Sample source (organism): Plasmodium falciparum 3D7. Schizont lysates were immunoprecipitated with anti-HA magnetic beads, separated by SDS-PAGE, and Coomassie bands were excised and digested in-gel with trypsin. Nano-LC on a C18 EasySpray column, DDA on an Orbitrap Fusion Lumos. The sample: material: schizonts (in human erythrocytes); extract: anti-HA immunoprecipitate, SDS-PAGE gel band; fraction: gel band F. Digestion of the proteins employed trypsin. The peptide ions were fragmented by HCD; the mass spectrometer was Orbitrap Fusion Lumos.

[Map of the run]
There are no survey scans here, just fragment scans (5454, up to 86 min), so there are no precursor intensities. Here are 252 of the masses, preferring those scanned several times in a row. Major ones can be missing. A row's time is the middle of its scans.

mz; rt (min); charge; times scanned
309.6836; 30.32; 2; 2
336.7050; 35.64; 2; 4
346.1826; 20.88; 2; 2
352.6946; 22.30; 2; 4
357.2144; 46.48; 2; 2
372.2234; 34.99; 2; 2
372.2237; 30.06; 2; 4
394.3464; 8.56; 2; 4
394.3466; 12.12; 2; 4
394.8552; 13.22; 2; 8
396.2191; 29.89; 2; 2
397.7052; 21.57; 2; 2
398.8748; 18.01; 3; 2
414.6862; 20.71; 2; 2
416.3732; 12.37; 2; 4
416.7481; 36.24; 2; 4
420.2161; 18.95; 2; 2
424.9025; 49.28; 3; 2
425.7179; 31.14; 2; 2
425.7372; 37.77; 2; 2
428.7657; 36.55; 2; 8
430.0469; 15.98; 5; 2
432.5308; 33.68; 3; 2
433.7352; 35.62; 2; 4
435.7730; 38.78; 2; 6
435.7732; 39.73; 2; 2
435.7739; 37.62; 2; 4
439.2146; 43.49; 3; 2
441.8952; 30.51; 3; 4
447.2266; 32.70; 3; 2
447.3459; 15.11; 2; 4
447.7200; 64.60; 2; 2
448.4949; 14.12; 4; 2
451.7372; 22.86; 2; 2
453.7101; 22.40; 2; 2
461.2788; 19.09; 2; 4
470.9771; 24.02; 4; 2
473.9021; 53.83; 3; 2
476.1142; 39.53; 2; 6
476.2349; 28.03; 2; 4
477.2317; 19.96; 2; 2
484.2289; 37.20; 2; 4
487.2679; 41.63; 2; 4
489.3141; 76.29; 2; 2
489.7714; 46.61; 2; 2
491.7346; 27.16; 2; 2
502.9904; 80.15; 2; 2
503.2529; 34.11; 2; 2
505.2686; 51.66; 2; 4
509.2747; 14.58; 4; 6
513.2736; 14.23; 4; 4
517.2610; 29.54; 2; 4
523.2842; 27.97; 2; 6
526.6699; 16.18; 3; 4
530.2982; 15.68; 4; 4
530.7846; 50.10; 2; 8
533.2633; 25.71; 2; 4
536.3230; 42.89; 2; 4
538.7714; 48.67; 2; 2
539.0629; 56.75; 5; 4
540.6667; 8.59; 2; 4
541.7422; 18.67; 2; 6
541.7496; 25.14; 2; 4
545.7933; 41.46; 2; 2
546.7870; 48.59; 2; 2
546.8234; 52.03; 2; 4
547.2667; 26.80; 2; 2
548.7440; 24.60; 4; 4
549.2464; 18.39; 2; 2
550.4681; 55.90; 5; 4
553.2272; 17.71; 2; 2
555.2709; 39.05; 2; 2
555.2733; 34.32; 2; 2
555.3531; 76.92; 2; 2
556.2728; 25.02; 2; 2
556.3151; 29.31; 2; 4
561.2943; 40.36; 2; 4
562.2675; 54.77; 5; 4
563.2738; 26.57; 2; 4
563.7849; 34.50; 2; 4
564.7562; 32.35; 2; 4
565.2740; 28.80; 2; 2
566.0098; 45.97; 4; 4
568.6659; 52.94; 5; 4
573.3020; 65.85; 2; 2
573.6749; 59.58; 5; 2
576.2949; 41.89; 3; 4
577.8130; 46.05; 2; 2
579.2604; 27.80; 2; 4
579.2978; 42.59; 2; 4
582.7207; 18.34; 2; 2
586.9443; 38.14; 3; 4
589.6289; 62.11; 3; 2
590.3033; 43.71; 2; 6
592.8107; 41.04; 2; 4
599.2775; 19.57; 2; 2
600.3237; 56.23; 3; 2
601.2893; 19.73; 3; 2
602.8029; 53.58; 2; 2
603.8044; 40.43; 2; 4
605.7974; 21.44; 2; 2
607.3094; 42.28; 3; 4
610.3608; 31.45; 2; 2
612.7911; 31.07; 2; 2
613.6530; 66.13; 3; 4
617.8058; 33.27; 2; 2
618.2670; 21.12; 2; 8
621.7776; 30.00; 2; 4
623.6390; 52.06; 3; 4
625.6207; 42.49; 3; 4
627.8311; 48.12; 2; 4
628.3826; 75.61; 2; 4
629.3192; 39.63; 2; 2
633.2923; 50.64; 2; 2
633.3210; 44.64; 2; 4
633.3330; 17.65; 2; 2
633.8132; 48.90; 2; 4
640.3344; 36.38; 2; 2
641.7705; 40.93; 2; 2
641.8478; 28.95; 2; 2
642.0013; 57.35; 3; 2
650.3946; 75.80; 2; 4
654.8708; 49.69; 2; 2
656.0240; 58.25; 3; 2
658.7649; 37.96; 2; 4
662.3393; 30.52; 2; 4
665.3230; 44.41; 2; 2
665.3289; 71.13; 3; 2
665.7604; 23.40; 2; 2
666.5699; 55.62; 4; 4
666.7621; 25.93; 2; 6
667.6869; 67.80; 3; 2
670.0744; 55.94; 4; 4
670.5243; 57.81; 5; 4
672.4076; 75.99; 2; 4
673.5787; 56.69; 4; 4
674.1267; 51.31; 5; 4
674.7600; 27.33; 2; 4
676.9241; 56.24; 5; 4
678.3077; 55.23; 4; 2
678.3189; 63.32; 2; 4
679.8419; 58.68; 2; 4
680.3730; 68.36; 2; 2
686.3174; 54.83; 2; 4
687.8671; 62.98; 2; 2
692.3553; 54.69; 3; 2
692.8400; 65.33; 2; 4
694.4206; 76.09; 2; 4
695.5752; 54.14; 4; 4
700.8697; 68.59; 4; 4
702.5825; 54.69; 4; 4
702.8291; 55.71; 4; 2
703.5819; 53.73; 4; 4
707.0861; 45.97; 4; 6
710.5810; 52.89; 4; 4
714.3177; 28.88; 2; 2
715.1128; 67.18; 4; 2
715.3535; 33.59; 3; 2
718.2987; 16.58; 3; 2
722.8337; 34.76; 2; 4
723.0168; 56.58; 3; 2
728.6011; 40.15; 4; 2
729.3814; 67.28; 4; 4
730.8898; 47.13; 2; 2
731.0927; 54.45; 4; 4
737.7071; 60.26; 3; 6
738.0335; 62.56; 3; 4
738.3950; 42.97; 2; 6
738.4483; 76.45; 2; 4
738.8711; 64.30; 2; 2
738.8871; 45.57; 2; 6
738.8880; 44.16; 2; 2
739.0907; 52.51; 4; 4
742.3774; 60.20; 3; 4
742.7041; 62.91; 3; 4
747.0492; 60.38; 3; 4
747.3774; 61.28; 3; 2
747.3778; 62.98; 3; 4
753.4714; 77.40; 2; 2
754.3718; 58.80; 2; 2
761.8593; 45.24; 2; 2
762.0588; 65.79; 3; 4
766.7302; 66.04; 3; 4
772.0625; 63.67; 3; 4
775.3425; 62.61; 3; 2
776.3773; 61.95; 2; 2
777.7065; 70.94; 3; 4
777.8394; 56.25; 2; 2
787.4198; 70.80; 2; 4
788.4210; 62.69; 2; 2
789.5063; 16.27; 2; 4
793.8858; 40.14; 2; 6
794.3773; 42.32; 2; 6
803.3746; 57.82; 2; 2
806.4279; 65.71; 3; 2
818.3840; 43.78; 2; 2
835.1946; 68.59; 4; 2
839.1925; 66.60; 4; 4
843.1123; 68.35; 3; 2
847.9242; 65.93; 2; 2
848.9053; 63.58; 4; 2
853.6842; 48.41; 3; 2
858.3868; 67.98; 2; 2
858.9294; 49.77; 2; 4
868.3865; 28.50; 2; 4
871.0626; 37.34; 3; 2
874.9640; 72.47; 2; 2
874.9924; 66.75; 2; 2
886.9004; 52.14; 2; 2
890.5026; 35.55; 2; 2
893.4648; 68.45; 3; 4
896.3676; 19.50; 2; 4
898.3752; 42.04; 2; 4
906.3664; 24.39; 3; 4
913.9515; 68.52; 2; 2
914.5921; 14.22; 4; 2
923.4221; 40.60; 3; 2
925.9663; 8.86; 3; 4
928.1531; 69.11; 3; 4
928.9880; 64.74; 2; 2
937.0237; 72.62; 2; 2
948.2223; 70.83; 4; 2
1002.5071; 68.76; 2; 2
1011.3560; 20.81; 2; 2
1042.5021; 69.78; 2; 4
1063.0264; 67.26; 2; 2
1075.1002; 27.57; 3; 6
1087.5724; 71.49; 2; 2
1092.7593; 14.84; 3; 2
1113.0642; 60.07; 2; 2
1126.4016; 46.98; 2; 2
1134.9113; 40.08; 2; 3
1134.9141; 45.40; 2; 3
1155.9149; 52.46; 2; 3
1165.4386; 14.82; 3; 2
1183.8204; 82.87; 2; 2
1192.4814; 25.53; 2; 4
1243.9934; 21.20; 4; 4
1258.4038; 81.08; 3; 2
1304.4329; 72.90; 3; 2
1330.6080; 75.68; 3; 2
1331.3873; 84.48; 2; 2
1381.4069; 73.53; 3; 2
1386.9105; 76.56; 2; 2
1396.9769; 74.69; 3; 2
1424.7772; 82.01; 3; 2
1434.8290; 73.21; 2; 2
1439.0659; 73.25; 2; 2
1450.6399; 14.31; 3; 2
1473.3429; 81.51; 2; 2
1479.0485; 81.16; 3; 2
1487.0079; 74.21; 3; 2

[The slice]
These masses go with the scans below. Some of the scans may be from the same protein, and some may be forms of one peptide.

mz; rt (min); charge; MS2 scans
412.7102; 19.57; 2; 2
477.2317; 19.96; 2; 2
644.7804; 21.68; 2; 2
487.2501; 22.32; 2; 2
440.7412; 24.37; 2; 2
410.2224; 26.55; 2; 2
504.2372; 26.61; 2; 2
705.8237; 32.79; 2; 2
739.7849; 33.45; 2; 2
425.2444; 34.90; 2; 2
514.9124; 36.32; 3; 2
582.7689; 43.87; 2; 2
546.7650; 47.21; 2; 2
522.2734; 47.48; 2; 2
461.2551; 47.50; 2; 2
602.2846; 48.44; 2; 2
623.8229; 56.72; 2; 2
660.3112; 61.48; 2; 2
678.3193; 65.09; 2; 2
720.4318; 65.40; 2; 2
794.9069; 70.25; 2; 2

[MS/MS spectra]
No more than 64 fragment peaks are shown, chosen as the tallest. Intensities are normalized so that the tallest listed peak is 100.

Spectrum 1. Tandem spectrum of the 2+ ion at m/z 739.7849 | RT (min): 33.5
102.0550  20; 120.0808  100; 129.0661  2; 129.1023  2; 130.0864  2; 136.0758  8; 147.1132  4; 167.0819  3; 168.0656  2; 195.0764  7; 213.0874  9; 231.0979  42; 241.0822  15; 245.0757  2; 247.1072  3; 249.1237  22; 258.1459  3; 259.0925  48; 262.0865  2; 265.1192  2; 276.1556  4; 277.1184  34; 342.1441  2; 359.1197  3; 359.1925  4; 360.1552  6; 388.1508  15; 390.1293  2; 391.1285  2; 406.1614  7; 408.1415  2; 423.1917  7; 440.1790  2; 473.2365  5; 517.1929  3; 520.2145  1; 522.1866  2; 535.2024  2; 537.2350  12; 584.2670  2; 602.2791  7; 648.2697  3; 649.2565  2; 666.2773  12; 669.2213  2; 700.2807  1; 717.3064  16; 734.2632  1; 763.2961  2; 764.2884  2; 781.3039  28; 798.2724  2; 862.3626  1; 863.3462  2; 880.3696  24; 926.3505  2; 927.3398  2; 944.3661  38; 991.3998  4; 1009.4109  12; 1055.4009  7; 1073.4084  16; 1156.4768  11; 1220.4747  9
Interpreted peaks:
y1 +K 147.1132
y2 +E 276.1556
y3 +M(+15.99) 423.1917
y4 +N 537.2350
y5 +E 666.2773
y6 +D 781.3039
y7 +Y 944.3661
y8 +E 1073.4084
y9 +F 1220.4747
b2 +EE 259.0925
b3 +F 406.1614
b4 +E 535.2024
y1-H2O 129.1023
y1-NH3 130.0864
y2-H2O 258.1459
y3-CH4SO 359.1925
y4-CH4SO 473.2365
y5-CH4SO 602.2791
y5-H2O 648.2697
y5-NH3 649.2565
y6-CH4SO 717.3064
y6-H2O 763.2961
y7-CH4SO 880.3696
y7-H2O 926.3505
y7-NH3 927.3398
y8-CH4SO 1009.4109
y8-H2O 1055.4009
y9-CH4SO 1156.4768
b2-H2O 241.0822
b3-H2O 388.1508
b4-H2O 517.1929
a1 102.0550
a2 231.0979
int. DE 245.0757
int. EF-CO 249.1237
int. NM(+15.99) 262.0865
int. EF 277.1184
int. DEN 359.1197
int. EYD-H2O 390.1293
int. ENM(+15.99) 391.1285
int. EYD 408.1415
int. FEY 440.1790
int. YDEN 522.1866
immonium F 120.0808
immonium Y 136.0758
Suggested sequence: EEFEYDENM(+15.99)EK
Confidence: 0.99
Alternative assignments: none

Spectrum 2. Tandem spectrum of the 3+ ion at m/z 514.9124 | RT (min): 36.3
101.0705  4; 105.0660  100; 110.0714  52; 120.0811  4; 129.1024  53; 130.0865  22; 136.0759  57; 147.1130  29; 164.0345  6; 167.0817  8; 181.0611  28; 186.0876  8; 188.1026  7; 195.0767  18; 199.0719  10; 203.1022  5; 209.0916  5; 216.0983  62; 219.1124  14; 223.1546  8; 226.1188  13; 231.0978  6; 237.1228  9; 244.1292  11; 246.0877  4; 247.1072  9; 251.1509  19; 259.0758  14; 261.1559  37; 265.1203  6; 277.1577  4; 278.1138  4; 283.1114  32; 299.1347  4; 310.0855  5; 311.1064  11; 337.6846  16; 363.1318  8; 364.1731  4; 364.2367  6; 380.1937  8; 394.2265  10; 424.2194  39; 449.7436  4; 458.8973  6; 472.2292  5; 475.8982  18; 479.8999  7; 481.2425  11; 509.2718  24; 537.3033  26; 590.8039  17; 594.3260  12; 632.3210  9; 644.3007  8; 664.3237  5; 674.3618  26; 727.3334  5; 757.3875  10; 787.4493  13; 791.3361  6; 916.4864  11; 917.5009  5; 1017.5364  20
Interpreted peaks:
y1 +K 147.1130
y2 +N 261.1559
y3 +Y 424.2194
y4 +I 537.3033
y5 +H 674.3618
y5²⁺ 337.6846
y6 +L 787.4493
y6²⁺ 394.2265
y7 +E 916.4864
y8 +T 1017.5364
y8²⁺ 509.2718
y9²⁺ +Y 590.8039
y10²⁺ +M(+15.99) 664.3237
b2 +SQ 216.0983
b3 +M(+15.99) 363.1318
y1-H2O 129.1024
y1-NH3 130.0865
y2-NH3 244.1292
y7-H2O²⁺ 449.7436
y10-CH4SO²⁺ 632.3210
b2-NH3 199.0719
b3-CH4SO 299.1347
a2 188.1026
int. TE-CO 203.1022
int. LH-CO 223.1546
int. TE 231.0978
int. YT-CO 237.1228
int. YT-H2O 247.1072
int. LH 251.1509
int. YT 265.1203
int. YN 278.1138
int. M(+15.99)Y-CO 283.1114
int. M(+15.99)Y 311.1064
int. LHI 364.2367
int. ELH 380.1937
int. TELH 481.2425
immonium Q 101.0705
immonium H 110.0714
immonium Y 136.0759
Suggested sequence: SQM(+15.99)YTELHIYNK
Confidence: 0.99
Alternative assignments: none

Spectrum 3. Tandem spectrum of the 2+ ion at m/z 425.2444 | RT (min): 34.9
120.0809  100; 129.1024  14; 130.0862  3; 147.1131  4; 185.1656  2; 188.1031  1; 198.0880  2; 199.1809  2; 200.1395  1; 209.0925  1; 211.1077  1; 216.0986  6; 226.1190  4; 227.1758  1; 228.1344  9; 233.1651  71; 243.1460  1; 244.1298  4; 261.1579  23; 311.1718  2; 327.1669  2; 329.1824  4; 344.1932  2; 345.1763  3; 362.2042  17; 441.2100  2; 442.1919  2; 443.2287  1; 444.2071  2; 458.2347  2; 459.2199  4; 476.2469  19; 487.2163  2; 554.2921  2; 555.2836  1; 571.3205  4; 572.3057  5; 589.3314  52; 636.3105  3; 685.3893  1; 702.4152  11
Interpreted peaks:
y1 +K 147.1131
y3 +TN 362.2042
y4 +N 476.2469
y6 +IL 702.4152
b2 +FI 261.1579
b5 +LNT 589.3314
y1-H2O 129.1024
y1-NH3 130.0862
y2-NH3 244.1298
y3-H2O 344.1932
y3-NH3 345.1763
y4-H2O 458.2347
y4-NH3 459.2199
y6-NH3 685.3893
b2-H2O 243.1460
b5-H2O 571.3205
b5-NH3 572.3057
a2 233.1651
int. NT-CO 188.1031
int. NT-H2O 198.0880
int. IL-CO 199.1809
int. LN-CO 200.1395
int. NT 216.0986
int. IL 227.1758
int. LN 228.1344
int. LNT-H2O 311.1718
int. LNT 329.1824
int. LNTN 443.2287
immonium F 120.0809
Suggested sequence: FILNTNK
Confidence: 0.99
Alternative assignments: none

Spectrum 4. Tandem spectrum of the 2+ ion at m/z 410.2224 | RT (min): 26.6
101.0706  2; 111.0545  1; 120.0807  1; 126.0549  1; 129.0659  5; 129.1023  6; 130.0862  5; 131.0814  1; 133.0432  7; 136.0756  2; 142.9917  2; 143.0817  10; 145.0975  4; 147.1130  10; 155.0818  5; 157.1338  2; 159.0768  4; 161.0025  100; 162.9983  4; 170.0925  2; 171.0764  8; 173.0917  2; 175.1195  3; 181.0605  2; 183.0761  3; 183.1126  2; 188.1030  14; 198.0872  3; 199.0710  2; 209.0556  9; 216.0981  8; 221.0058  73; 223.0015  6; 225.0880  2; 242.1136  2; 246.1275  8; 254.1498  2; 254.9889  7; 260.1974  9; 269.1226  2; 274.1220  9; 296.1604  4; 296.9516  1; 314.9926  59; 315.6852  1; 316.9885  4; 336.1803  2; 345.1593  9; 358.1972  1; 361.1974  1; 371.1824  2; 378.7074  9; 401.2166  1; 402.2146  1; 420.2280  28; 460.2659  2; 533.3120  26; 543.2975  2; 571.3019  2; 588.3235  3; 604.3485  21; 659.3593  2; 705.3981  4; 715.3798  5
Interpreted peaks:
y1 +K 147.1130
y2 +I 260.1974
y3 +C(+57.02) 420.2280
y4 +I 533.3120
y5 +A 604.3485
y6 +T 705.3981
b2 +NT 216.0981
y1-H2O 129.1023
y1-NH3 130.0862
y3-H2O 402.2146
b2-H2O 198.0872
b2-NH3 199.0710
b3-H2O 269.1226
a2 188.1030
prec-H2O²⁺ 401.2166
int. AIC(+57.02) 345.1593
immonium C(cam) 133.0432
Suggested sequence: NTAIC(+57.02)IK
Confidence: 0.98
Alternative assignments: none

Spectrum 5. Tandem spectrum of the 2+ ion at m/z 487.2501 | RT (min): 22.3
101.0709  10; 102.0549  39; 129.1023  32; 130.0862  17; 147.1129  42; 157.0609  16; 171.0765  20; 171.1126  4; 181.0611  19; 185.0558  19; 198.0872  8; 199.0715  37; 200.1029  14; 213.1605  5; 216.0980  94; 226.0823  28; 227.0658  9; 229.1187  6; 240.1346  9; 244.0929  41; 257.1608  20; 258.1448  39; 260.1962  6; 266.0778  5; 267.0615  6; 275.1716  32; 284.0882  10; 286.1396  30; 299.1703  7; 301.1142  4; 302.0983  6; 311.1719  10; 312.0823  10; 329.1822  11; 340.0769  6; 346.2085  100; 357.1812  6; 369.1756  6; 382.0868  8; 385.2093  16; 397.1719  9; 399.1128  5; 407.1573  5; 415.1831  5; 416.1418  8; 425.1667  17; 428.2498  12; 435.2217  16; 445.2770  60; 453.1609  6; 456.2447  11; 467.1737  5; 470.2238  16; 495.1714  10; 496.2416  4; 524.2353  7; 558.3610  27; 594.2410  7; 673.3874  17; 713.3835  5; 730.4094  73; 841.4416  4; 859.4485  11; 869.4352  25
Interpreted peaks:
y1 +K 147.1129
y2 +Q 275.1716
y3 +A 346.2085
y4 +V 445.2770
y5 +L 558.3610
y6 +D 673.3874
y7 +G 730.4094
y8 +E 859.4485
b2 +NE 244.0929
b3 +G 301.1142
b4 +D 416.1418
y1-H2O 129.1023
y1-NH3 130.0862
y2-H2O 257.1608
y2-NH3 258.1448
y3-NH3 329.1822
y4-NH3 428.2498
y7-NH3 713.3835
y8-H2O 841.4416
b2-H2O 226.0823
b2-NH3 227.0658
b3-NH3 284.0882
b4-NH3 399.1128
a2 216.0980
int. VA 171.1126
int. AQ 200.1029
int. LV 213.1605
int. DL 229.1187
int. GDL 286.1396
int. VAQ 299.1703
int. EGD 302.0983
int. GDLV 385.2093
int. EGDL 415.1831
immonium Q 101.0709
immonium E 102.0549
Suggested sequence: NEGDLVAQK
Confidence: 0.99
Alternative assignments: none

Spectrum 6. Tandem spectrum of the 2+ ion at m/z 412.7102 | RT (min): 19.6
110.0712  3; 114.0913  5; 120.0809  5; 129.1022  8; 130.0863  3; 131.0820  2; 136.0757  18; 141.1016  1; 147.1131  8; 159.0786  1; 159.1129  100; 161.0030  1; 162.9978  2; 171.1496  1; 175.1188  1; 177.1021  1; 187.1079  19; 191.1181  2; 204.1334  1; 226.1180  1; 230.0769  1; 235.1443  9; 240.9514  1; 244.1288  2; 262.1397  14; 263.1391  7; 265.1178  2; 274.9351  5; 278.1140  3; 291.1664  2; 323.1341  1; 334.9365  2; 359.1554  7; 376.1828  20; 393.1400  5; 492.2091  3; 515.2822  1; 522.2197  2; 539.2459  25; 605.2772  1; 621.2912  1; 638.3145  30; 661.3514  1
Interpreted peaks:
y1 +K 147.1131
y2 +D 262.1397
y3 +N 376.1828
y4 +Y 539.2459
y5 +V 638.3145
b2 +SV 187.1079
y1-H2O 129.1022
y1-NH3 130.0863
y2-H2O 244.1288
y3-NH3 359.1554
y4-NH3 522.2197
y5-NH3 621.2912
a2 159.1129
int. ND 230.0769
int. VY-CO 235.1443
int. VY 263.1391
int. YN 278.1140
int. YND 393.1400
int. VYND 492.2091
immonium Y 136.0757
Suggested sequence: SVVYNDK
Confidence: 0.99
Alternative assignments: none

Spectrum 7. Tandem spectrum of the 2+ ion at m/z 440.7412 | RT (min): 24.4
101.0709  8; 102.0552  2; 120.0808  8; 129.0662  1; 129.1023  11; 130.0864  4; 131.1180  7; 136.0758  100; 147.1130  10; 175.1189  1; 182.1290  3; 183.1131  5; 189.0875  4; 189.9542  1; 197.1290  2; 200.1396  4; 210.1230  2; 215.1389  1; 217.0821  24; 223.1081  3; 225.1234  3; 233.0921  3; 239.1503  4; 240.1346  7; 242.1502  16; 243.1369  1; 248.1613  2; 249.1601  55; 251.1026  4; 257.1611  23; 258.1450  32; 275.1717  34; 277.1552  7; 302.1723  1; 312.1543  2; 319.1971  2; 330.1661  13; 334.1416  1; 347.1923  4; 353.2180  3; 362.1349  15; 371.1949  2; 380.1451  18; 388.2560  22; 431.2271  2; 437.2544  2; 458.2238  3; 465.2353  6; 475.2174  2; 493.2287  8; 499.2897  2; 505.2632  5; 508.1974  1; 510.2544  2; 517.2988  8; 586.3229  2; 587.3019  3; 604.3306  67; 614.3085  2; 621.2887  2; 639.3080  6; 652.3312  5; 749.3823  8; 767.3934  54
Interpreted peaks:
y1 +K 147.1130
y2 +Q 275.1717
y3 +I 388.2560
y4 +E 517.2988
y5 +S 604.3306
y6 +Y 767.3934
b2 +IY 277.1552
b4 +SE 493.2287
y1-H2O 129.1023
y1-NH3 130.0864
y2-H2O 257.1611
y2-NH3 258.1450
y4-H2O 499.2897
y5-H2O 586.3229
y5-NH3 587.3019
y6-H2O 749.3823
b4-H2O 475.2174
a2 249.1601
a4 465.2353
int. SE-CO 189.0875
int. SE 217.0821
int. YS-CO 223.1081
int. YS-H2O 233.0921
int. IQ 242.1502
int. YS 251.1026
int. SEI-H2O 312.1543
int. SEI 330.1661
int. YSE-H2O 362.1349
int. EIQ 371.1949
int. YSE 380.1451
int. SEIQ 458.2238
immonium Q 101.0709
immonium E 102.0552
immonium Y 136.0758
Suggested sequence: IYSEIQK
Confidence: 0.99
Alternative assignments: none

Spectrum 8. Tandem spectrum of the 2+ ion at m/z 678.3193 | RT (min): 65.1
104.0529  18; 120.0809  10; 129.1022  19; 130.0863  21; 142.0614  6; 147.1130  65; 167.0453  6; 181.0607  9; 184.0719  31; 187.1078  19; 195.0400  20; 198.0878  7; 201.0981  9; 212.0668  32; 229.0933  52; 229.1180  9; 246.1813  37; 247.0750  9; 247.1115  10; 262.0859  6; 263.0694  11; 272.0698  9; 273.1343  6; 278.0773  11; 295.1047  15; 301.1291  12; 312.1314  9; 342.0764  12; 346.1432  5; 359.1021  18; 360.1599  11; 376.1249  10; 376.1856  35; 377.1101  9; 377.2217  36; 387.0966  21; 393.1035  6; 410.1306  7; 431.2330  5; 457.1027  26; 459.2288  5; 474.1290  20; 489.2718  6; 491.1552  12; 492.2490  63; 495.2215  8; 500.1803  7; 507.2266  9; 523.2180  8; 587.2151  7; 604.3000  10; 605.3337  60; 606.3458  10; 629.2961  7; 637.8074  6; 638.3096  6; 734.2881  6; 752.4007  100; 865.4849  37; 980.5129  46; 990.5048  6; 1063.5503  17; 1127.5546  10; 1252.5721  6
Interpreted peaks:
y1 +K 147.1130
y2 +V 246.1813
y3 +M 377.2217
y4 +D 492.2490
y5 +I 605.3337
y6 +F 752.4007
y7 +L 865.4849
y8 +D 980.5129
y9 +M(+15.99) 1127.5546
b2 +NN 229.0933
b3 +M(+15.99) 376.1249
b4 +D 491.1552
y1-H2O 129.1022
y1-NH3 130.0863
y9-CH4SO 1063.5503
b2-NH3 212.0668
b3-CH4SO 312.1314
b3-NH3 359.1021
b4-NH3 474.1290
b5-NH3 587.2151
b6-NH3 734.2881
a2 201.0981
int. DL 229.1180
int. DM 247.0750
int. NM(+15.99) 262.0859
int. M(+15.99)D 263.0694
int. DMV 346.1432
int. IDM 360.1599
int. DLF 376.1856
int. NM(+15.99)D 377.1101
int. IDMV 459.2288
int. DLFI 489.2718
int. FIDM 507.2266
immonium M 104.0529
immonium F 120.0809
Suggested sequence: NNM(+15.99)DLFIDMVK
Confidence: 0.99
Alternative assignments: none

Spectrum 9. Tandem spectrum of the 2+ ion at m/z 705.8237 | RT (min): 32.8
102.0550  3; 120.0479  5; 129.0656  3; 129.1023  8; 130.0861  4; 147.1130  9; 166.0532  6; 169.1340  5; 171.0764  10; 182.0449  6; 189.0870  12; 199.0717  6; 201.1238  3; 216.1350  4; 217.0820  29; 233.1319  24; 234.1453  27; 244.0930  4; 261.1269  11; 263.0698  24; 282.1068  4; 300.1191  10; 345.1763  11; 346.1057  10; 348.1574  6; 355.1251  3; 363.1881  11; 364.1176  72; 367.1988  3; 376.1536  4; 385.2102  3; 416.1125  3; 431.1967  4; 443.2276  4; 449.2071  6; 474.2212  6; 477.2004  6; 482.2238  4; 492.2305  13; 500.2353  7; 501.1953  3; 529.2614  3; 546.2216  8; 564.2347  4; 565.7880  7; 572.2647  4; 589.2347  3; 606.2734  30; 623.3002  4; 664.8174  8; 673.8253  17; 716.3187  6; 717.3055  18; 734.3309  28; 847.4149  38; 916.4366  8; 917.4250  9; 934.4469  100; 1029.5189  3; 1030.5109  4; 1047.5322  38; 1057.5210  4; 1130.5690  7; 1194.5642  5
Interpreted peaks:
y1 +K 147.1130
y2 +S 234.1453
y3 +E 363.1881
y4 +E 492.2305
y5 +N 606.2734
y6 +Q 734.3309
y7 +L 847.4149
y8 +S 934.4469
y9 +L 1047.5322
y10 +M(+15.99) 1194.5642
b2 +TD 217.0820
b3 +M(+15.99) 364.1176
b4 +L 477.2004
b5 +S 564.2347
y1-H2O 129.1023
y1-NH3 130.0861
y2-H2O 216.1350
y3-H2O 345.1763
y4-H2O 474.2212
y6-H2O 716.3187
y6-NH3 717.3055
y8-H2O 916.4366
y8-NH3 917.4250
y9-H2O 1029.5189
y9-NH3 1030.5109
y10-CH4SO 1130.5690
b2-H2O 199.0717
b3-CH4SO 300.1191
b3-H2O 346.1057
b5-CH4SO 500.2353
b5-H2O 546.2216
a2 189.0870
a4 449.2071
prec-CH4SO²⁺ 673.8253
int. LS 201.1238
int. M(+15.99)L-CO 233.1319
int. NE 244.0930
int. M(+15.99)L 261.1269
int. DM(+15.99) 263.0698
int. M(+15.99)LS 348.1574
int. DM(+15.99)L 376.1536
int. SLQN 443.2276
int. QNEE 501.1953
immonium E 102.0550
Suggested sequence: TDM(+15.99)LSLQNEESK
Confidence: 0.50
Alternative assignments: TDM(+15.99)LSIQNEESK 0.50

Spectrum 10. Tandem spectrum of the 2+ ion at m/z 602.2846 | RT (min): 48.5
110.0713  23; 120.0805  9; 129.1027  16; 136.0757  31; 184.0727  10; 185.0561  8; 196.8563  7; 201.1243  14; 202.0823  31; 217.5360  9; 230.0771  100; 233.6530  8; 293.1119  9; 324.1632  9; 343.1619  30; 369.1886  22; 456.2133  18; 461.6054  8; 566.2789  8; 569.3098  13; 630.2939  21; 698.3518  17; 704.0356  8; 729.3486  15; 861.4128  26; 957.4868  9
Interpreted peaks:
y3 +HVN 369.1886
y4 +S 456.2133
y5 +L 569.3098
y6 +E 698.3518
y7 +Y 861.4128
b2 +ND 230.0771
b3 +I 343.1619
a2 202.0823
int. LS 201.1243
int. YE 293.1119
immonium H 110.0713
immonium Y 136.0757
Suggested sequence: NDIYELSHVN
Confidence: 0.99
Alternative assignments: none

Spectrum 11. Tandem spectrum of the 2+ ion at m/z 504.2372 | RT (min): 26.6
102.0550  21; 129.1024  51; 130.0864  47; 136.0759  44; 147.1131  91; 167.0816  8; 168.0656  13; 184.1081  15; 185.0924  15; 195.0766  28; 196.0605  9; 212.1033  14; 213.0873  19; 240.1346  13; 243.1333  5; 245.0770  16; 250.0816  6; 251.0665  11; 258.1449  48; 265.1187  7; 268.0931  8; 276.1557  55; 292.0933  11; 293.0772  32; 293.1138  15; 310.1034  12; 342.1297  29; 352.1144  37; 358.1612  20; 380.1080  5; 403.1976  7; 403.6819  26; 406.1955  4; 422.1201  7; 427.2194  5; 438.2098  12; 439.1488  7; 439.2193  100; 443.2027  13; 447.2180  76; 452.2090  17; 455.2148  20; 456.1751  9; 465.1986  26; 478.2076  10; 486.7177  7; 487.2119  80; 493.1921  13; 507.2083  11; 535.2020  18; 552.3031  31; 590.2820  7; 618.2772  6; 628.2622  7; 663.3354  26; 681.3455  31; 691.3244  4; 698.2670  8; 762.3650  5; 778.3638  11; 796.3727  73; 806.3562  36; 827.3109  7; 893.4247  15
Interpreted peaks:
y1 +K 147.1131
y2 +E 276.1557
y3 +Y 439.2193
y4 +L 552.3031
y5 +E 681.3455
y6 +D 796.3727
y7 +P 893.4247
y7²⁺ 447.2180
b2 +NP 212.1033
b4 +DE 456.1751
y1-H2O 129.1024
y1-NH3 130.0864
y2-H2O 258.1449
y5-H2O 663.3354
y6-H2O 778.3638
y7-H2O²⁺ 438.2098
b2-NH3 195.0766
b3-NH3 310.1034
b4-NH3 439.1488
a2 184.1081
int. PD-CO 185.0924
int. PD 213.0873
int. EL 243.1333
int. DE 245.0770
int. YE-CO 265.1187
int. YE 293.1138
int. PDE 342.1297
int. DEL 358.1612
int. ELY 406.1955
int. PDEL 455.2148
int. PDELY 618.2772
immonium E 102.0550
immonium Y 136.0759
Suggested sequence: NPDELYEK
Confidence: 0.99
Alternative assignments: none

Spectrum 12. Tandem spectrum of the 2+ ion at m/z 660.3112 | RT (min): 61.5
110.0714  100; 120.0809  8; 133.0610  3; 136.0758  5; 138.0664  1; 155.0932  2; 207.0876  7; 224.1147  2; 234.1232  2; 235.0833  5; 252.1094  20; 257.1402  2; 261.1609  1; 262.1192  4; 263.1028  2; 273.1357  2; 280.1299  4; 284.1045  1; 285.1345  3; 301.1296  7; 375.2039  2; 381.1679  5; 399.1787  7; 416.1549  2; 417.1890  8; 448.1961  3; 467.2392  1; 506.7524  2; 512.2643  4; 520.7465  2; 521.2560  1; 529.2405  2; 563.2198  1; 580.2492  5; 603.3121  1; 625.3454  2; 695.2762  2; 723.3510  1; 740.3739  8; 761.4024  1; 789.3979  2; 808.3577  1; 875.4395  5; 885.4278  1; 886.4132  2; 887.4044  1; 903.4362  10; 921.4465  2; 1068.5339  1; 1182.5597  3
Interpreted peaks:
y1 +N 133.0610
y2 +F 280.1299
y3 +H 417.1890
y4 +Y 580.2492
y5 +D 695.2762
y6 +L 808.3577
y7 +L 921.4465
y9 +NF 1182.5597
b2 +HN 252.1094
b3 +F 399.1787
b4 +L 512.2643
b5 +L 625.3454
b6 +D 740.3739
b7 +Y 903.4362
b8²⁺ +H 520.7465
y2-H2O 262.1192
y2-NH3 263.1028
y4-NH3 563.2198
b2-NH3 235.0833
b3-H2O 381.1679
b6-NH3 723.3510
b7-H2O 885.4278
b7-NH3 886.4132
a2 224.1147
a7 875.4395
int. HF-CO 257.1402
int. FL 261.1609
int. YH-CO 273.1357
int. HF 285.1345
int. YH 301.1296
int. NFL 375.2039
int. DYH 416.1549
int. YHF 448.1961
int. LDYH 529.2405
immonium H 110.0714
immonium F 120.0809
immonium Y 136.0758
Suggested sequence: HNFLLDYHFN
Confidence: 0.99
Alternative assignments: none

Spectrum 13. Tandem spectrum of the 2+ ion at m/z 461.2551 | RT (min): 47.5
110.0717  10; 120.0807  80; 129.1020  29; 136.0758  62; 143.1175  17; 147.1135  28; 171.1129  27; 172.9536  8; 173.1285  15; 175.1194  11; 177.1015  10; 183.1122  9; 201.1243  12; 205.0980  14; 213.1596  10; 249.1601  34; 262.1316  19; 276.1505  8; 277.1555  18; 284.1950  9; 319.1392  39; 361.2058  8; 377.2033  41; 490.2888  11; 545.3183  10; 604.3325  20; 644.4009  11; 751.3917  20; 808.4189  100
Interpreted peaks:
y1 +K 147.1135
y2 +E 276.1505
y3 +T 377.2033
y4 +L 490.2888
y5 +N 604.3325
y6 +F 751.3917
y7 +G 808.4189
b2 +IG 171.1129
b5 +FNL 545.3183
y1-H2O 129.1020
a2 143.1175
int. GF-CO 177.1015
int. GF 205.0980
int. GFN 319.1392
immonium F 120.0807
Suggested sequence: IGFNLTEK
Confidence: 0.99
Alternative assignments: none

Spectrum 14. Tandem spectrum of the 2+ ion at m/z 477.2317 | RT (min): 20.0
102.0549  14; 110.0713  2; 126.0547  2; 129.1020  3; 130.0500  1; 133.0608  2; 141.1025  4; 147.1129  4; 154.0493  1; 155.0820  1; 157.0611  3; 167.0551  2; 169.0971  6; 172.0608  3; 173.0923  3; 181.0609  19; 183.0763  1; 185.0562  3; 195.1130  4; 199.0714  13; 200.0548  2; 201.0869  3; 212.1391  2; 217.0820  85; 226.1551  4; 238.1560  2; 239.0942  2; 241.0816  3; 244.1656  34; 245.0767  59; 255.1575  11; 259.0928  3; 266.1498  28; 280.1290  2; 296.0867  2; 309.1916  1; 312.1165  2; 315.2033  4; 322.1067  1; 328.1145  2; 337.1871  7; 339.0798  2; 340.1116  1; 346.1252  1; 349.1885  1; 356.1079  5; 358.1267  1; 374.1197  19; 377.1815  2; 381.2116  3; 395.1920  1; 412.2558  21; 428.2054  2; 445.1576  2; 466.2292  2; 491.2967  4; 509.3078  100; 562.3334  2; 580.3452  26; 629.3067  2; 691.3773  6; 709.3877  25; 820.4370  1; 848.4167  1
Interpreted peaks:
y1 +K 147.1129
y2 +P 244.1656
y3 +A 315.2033
y4 +P 412.2558
y5 +P 509.3078
y5²⁺ 255.1575
y6 +A 580.3452
y7 +E 709.3877
b2 +DE 245.0767
b3 +E 374.1197
b4 +A 445.1576
y1-H2O 129.1020
y2-H2O 226.1551
y7-H2O 691.3773
b3-H2O 356.1079
a2 217.0820
a3 346.1252
int. AP-CO 141.1025
int. AP 169.0971
int. EA-CO 173.0923
int. EA-H2O 183.0763
int. PP 195.1130
int. EA 201.0869
int. EE-H2O 241.0816
int. EE 259.0928
int. APP 266.1498
int. APPA 337.1871
int. EAPP 395.1920
immonium E 102.0549
Suggested sequence: DEEAPPAPK
Confidence: 0.99
Alternative assignments: none

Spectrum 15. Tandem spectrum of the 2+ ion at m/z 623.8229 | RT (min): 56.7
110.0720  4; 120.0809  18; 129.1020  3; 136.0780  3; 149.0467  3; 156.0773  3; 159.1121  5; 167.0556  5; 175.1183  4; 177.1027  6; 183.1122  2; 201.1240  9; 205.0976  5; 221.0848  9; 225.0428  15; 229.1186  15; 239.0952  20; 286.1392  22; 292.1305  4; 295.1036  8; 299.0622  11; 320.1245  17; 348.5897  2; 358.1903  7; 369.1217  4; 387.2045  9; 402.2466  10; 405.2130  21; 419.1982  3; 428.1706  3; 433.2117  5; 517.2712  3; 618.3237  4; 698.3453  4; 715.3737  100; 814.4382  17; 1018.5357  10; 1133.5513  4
Interpreted peaks:
y1 +R 175.1183
y3 +NL 402.2466
y4 +D 517.2712
y5 +T 618.3237
y6 +P 715.3737
y6²⁺ 358.1903
y7 +V 814.4382
y9 +GF 1018.5357
y10 +D 1133.5513
b2 +LD 229.1186
b3 +G 286.1392
b4 +F 433.2117
y6-NH3 698.3453
a2 201.1240
a4 405.2130
int. GF-CO 177.1027
int. GF 205.0976
int. DGF 320.1245
immonium F 120.0809
Suggested sequence: LDGFVPTDNLR
Confidence: 0.99
Alternative assignments: none

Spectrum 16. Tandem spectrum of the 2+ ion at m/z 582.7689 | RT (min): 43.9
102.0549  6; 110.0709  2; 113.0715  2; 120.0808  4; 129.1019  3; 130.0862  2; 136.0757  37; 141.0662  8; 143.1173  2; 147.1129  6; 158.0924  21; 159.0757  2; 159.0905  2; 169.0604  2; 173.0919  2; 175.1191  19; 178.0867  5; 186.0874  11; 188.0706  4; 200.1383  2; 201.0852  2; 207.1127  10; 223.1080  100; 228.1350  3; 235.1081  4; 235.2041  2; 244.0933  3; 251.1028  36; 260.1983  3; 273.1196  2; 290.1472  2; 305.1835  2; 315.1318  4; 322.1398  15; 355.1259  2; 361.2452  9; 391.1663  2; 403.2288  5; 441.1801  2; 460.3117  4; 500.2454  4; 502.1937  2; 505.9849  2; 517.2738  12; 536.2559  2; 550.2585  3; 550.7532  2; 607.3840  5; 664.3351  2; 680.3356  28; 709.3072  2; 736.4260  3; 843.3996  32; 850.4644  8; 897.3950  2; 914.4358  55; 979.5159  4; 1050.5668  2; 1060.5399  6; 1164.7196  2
Interpreted peaks:
y1 +R 175.1191
y2 +D 290.1472
y3 +L 403.2288
y4 +N 517.2738
y5 +Y 680.3356
y6 +Y 843.3996
y7 +A 914.4358
b2 +SY 251.1028
b3 +A 322.1398
y1-NH3 158.0924
y2-NH3 273.1196
y4-NH3 500.2454
a2 223.1080
int. NL-CO 200.1383
int. YA-CO 207.1127
int. NL 228.1350
int. YA 235.1081
int. YYN 441.1801
immonium Y 136.0757
Suggested sequence: SYAYYNLDR
Confidence: 0.99
Alternative assignments: none

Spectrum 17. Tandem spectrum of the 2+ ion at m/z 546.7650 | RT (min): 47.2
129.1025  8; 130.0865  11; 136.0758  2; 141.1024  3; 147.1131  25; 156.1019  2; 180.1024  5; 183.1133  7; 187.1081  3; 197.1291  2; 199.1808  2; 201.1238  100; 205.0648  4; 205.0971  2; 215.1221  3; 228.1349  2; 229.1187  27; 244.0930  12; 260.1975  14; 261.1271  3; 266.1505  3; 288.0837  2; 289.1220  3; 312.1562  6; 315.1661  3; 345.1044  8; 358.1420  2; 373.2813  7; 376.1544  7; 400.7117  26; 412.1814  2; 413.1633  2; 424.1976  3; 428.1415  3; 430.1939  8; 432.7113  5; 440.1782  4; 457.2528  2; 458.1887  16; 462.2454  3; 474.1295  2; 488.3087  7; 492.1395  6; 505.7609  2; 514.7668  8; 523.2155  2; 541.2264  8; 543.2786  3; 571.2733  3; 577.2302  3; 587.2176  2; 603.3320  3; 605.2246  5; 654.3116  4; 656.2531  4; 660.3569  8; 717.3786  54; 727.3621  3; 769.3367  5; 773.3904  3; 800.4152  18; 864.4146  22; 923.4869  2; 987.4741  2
Interpreted peaks:
y1 +K 147.1131
y2 +I 260.1975
y3 +L 373.2813
y4 +D 488.3087
y5 +D 603.3320
y6 +G 660.3569
y7 +G 717.3786
y8 +M(+15.99) 864.4146
y8²⁺ 432.7113
b2 +DL 229.1187
b3 +M(+15.99) 376.1544
b6 +GGD 605.2246
y1-H2O 129.1025
y1-NH3 130.0865
y8-CH4SO 800.4152
y8-CH4SO²⁺ 400.7117
y8-NH3²⁺ 424.1976
b3-CH4SO 312.1562
b3-H2O 358.1420
b6-CH4SO 541.2264
b6-H2O 587.2176
b7-CH4SO 656.2531
b8-CH4SO 769.3367
a2 201.1238
a6 577.2302
prec-CH4SO²⁺ 514.7668
int. M(+15.99)G 205.0648
int. LM(+15.99) 261.1271
int. GDD 288.0837
int. GGDD 345.1044
Suggested sequence: DLM(+15.99)GGDDLIK
Confidence: 0.99
Alternative assignments: none

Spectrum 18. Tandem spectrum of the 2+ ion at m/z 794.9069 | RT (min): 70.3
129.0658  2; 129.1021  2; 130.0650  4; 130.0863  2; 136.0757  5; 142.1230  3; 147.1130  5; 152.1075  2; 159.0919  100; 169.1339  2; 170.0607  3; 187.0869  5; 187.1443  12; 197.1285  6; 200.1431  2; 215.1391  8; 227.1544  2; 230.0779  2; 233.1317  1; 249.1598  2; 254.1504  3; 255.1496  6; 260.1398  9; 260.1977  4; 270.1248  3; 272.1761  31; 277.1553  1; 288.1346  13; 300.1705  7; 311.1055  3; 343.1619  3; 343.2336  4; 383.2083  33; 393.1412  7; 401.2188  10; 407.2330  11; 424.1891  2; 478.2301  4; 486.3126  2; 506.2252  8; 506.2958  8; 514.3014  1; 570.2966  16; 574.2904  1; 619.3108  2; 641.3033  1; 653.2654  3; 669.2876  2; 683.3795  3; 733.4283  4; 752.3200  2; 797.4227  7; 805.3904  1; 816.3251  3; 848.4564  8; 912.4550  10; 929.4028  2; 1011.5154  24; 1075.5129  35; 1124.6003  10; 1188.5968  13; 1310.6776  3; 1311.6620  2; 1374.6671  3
Interpreted peaks:
y1 +K 147.1130
y2 +I 260.1977
y3 +M(+15.99) 407.2330
y4 +Y 570.2966
y5 +I 683.3795
y6 +N 797.4227
y7 +D 912.4550
y8 +Y 1075.5129
y9 +I 1188.5968
y10 +W 1374.6671
b2 +LT 215.1391
b3 +W 401.2188
b4 +I 514.3014
y1-H2O 129.1021
y1-NH3 130.0863
y3-CH4SO 343.2336
y4-CH4SO 506.2958
y6-CH4SO 733.4283
y7-CH4SO 848.4564
y8-CH4SO 1011.5154
y9-CH4SO 1124.6003
y10-CH4SO 1310.6776
b2-H2O 197.1285
b3-H2O 383.2083
a2 187.1443
int. DN 230.0779
int. IY-CO 249.1598
int. TW-CO 260.1398
int. TW-H2O 270.1248
int. WI-CO 272.1761
int. IY 277.1553
int. TW 288.1346
int. WI 300.1705
int. YM(+15.99) 311.1055
int. DNI 343.1619
int. YDN 393.1412
int. IYM(+15.99) 424.1891
int. IYDN 506.2252
immonium Y 136.0757
immonium W 159.0919
Suggested sequence: LTWIYDNIYM(+15.99)IK
Confidence: 0.99
Alternative assignments: none

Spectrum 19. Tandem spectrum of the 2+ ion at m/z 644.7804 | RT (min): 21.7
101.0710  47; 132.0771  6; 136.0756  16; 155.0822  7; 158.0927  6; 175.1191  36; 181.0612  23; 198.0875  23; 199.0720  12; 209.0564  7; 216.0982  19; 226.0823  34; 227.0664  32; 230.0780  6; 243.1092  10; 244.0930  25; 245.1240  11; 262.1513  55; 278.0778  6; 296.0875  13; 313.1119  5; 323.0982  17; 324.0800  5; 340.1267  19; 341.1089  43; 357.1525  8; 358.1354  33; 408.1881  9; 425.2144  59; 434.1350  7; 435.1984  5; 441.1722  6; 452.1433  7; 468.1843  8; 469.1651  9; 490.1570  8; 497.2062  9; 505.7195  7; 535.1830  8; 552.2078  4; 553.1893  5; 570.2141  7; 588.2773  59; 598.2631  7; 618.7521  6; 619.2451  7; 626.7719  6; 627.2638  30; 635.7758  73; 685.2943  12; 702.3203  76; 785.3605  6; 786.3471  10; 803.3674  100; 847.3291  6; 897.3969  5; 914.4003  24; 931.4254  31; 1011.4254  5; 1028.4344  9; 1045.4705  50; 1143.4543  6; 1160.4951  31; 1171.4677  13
Interpreted peaks:
y1 +R 175.1191
y2 +S 262.1513
y3 +Y 425.2144
y4 +Y 588.2773
y5 +N 702.3203
y6 +T 803.3674
y7 +Q 931.4254
y8 +N 1045.4705
y9 +D 1160.4951
b2 +QD 244.0930
b3 +N 358.1354
y1-NH3 158.0927
y2-NH3 245.1240
y3-NH3 408.1881
y5-NH3 685.2943
y6-H2O 785.3605
y6-NH3 786.3471
y7-NH3 914.4003
y8-NH3 1028.4344
b2-H2O 226.0823
b2-NH3 227.0664
b3-H2O 340.1267
b3-NH3 341.1089
b4-H2O 468.1843
b4-NH3 469.1651
b5-NH3 570.2141
b7-NH3 847.3291
a1 101.0710
a2 216.0982
prec-H2O²⁺ 635.7758
int. DN 230.0780
int. NQ 243.1092
immonium Y 136.0756
Suggested sequence: QDNQTNYYSR
Confidence: 0.99
Alternative assignments: none

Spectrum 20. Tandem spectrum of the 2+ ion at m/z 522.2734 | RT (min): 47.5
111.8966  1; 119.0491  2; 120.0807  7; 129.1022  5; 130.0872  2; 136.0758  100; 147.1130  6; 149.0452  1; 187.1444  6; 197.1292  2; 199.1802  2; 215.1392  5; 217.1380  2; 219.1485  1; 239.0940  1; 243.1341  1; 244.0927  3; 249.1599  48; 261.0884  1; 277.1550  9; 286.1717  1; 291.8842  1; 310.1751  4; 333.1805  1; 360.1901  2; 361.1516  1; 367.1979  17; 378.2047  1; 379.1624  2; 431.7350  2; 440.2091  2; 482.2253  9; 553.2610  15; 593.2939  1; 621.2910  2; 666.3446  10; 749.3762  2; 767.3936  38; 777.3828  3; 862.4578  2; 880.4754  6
Interpreted peaks:
y1 +K 147.1130
y2 +Y 310.1751
y3 +G 367.1979
y4 +D 482.2253
y5 +A 553.2610
y6 +L 666.3446
y7 +T 767.3936
y8 +L 880.4754
b2 +YL 277.1550
b3 +T 378.2047
y1-H2O 129.1022
y1-NH3 130.0872
y7-H2O 749.3762
y8-H2O²⁺ 431.7350
b3-H2O 360.1901
a2 249.1599
int. LT-CO 187.1444
int. LT-H2O 197.1292
int. LT 215.1392
int. ADG 244.0927
immonium Y 136.0758
Suggested sequence: YLTLADGYK
Confidence: 0.99
Alternative assignments: none

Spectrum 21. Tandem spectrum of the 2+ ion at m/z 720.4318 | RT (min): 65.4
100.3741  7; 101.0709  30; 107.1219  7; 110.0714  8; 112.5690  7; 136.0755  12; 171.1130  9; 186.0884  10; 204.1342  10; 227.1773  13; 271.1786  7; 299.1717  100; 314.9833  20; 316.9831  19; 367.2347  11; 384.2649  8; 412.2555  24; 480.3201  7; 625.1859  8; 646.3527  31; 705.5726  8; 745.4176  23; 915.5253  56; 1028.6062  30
Interpreted peaks:
y2 +GK 204.1342
y7 646.3527
y8 +V 745.4176
y10 +GL 915.5253
y11 +L 1028.6062
b2 +LG 171.1130
b3 +Q 299.1717
b4 +I 412.2555
a3 271.1786
int. GQ 186.0884
int. IL 227.1773
immonium Q 101.0709
Suggested sequence: LGQILGLVGTNGIGK
Confidence: 0.99
Alternative assignments: none

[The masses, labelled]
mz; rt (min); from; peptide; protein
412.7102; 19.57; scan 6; SVVYNDK; Uncharacterized protein (B9ZSJ1)
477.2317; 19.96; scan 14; DEEAPPAPK; Rhoptry-associated protein 1 (Q8ILZ1)
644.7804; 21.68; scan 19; QDNQTNYYSR; Uncharacterized protein (B9ZSJ1)
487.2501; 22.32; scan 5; NEGDLVAQK; Rhoptry-associated protein 1 (Q8ILZ1)
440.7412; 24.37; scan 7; IYSEIQK; Rhoptry-associated protein 1 (Q8ILZ1)
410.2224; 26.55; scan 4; NTAIC(+57.02)IK; SERA6
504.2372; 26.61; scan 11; NPDELYEK; Rhoptry-associated protein 1 (Q8ILZ1)
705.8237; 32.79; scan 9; TDM(+15.99)LSLQNEESK (I or L uncertain); Rhoptry-associated protein 1 (Q8ILZ1)
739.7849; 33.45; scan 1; EEFEYDENM(+15.99)EK; Rhoptry-associated protein 1 (Q8ILZ1)
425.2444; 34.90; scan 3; FILNTNK; ABC transporter E family member 1, putative (Q8I6Z4)
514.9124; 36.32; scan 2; SQM(+15.99)YTELHIYNK; Rhoptry-associated protein 1 (Q8ILZ1)
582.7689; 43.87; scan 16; SYAYYNLDR; Rhoptry-associated protein 1 (Q8ILZ1)
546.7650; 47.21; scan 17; DLM(+15.99)GGDDLIK; Rhoptry-associated protein 1 (Q8ILZ1)
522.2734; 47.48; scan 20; YLTLADGYK; Rhoptry-associated protein 1 (Q8ILZ1)
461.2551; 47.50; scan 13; IGFNLTEK; Rhoptry-associated protein 1 (Q8ILZ1)
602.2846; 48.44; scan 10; NDIYELSHVN; Rhoptry-associated protein 1 (Q8ILZ1)
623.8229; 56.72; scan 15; LDGFVPTDNLR; ABC transporter E family member 1, putative (Q8I6Z4)
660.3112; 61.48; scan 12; HNFLLDYHFN; Rhoptry-associated protein 1 (Q8ILZ1)
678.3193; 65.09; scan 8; NNM(+15.99)DLFIDMVK; SERA6
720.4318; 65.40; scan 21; LGQILGLVGTNGIGK; ABC transporter E family member 1, putative (Q8I6Z4)
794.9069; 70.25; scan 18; LTWIYDNIYM(+15.99)IK; Rhoptry-associated protein 1 (Q8ILZ1)

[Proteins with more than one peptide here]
- Scans 1, 2, 5, 7, 9, 10, 11, 12, 13, 14, 16, 17, 18 and 20: 14 peptides of Rhoptry-associated protein 1 (PF3D7_1410400, Q8ILZ1). These scans cover residues 191-199, 234-253, 324-331, 438-446, 450-459, 479-488, 548-574, 594-605, 644-653, 679-687 and 714-725 of its 782 residues.
- Scans 3, 15 and 21: 3 peptides of ABC transporter E family member 1, putative (PF3D7_1368200, Q8I6Z4). These scans cover residues 116-130, 328-338 and 527-533 of its 619 residues.
- Scans 4 and 8: 2 peptides of Serine-repeat antigen protein 6 (SERA6, Q9TY96). These scans cover residues 471-477 and 761-771 of its 1031 residues.
- Scans 6 and 19: 2 peptides of Uncharacterized protein (PF3D7_0113200, B9ZSJ1). These scans cover residues 317-326 and 377-383 of its 592 residues.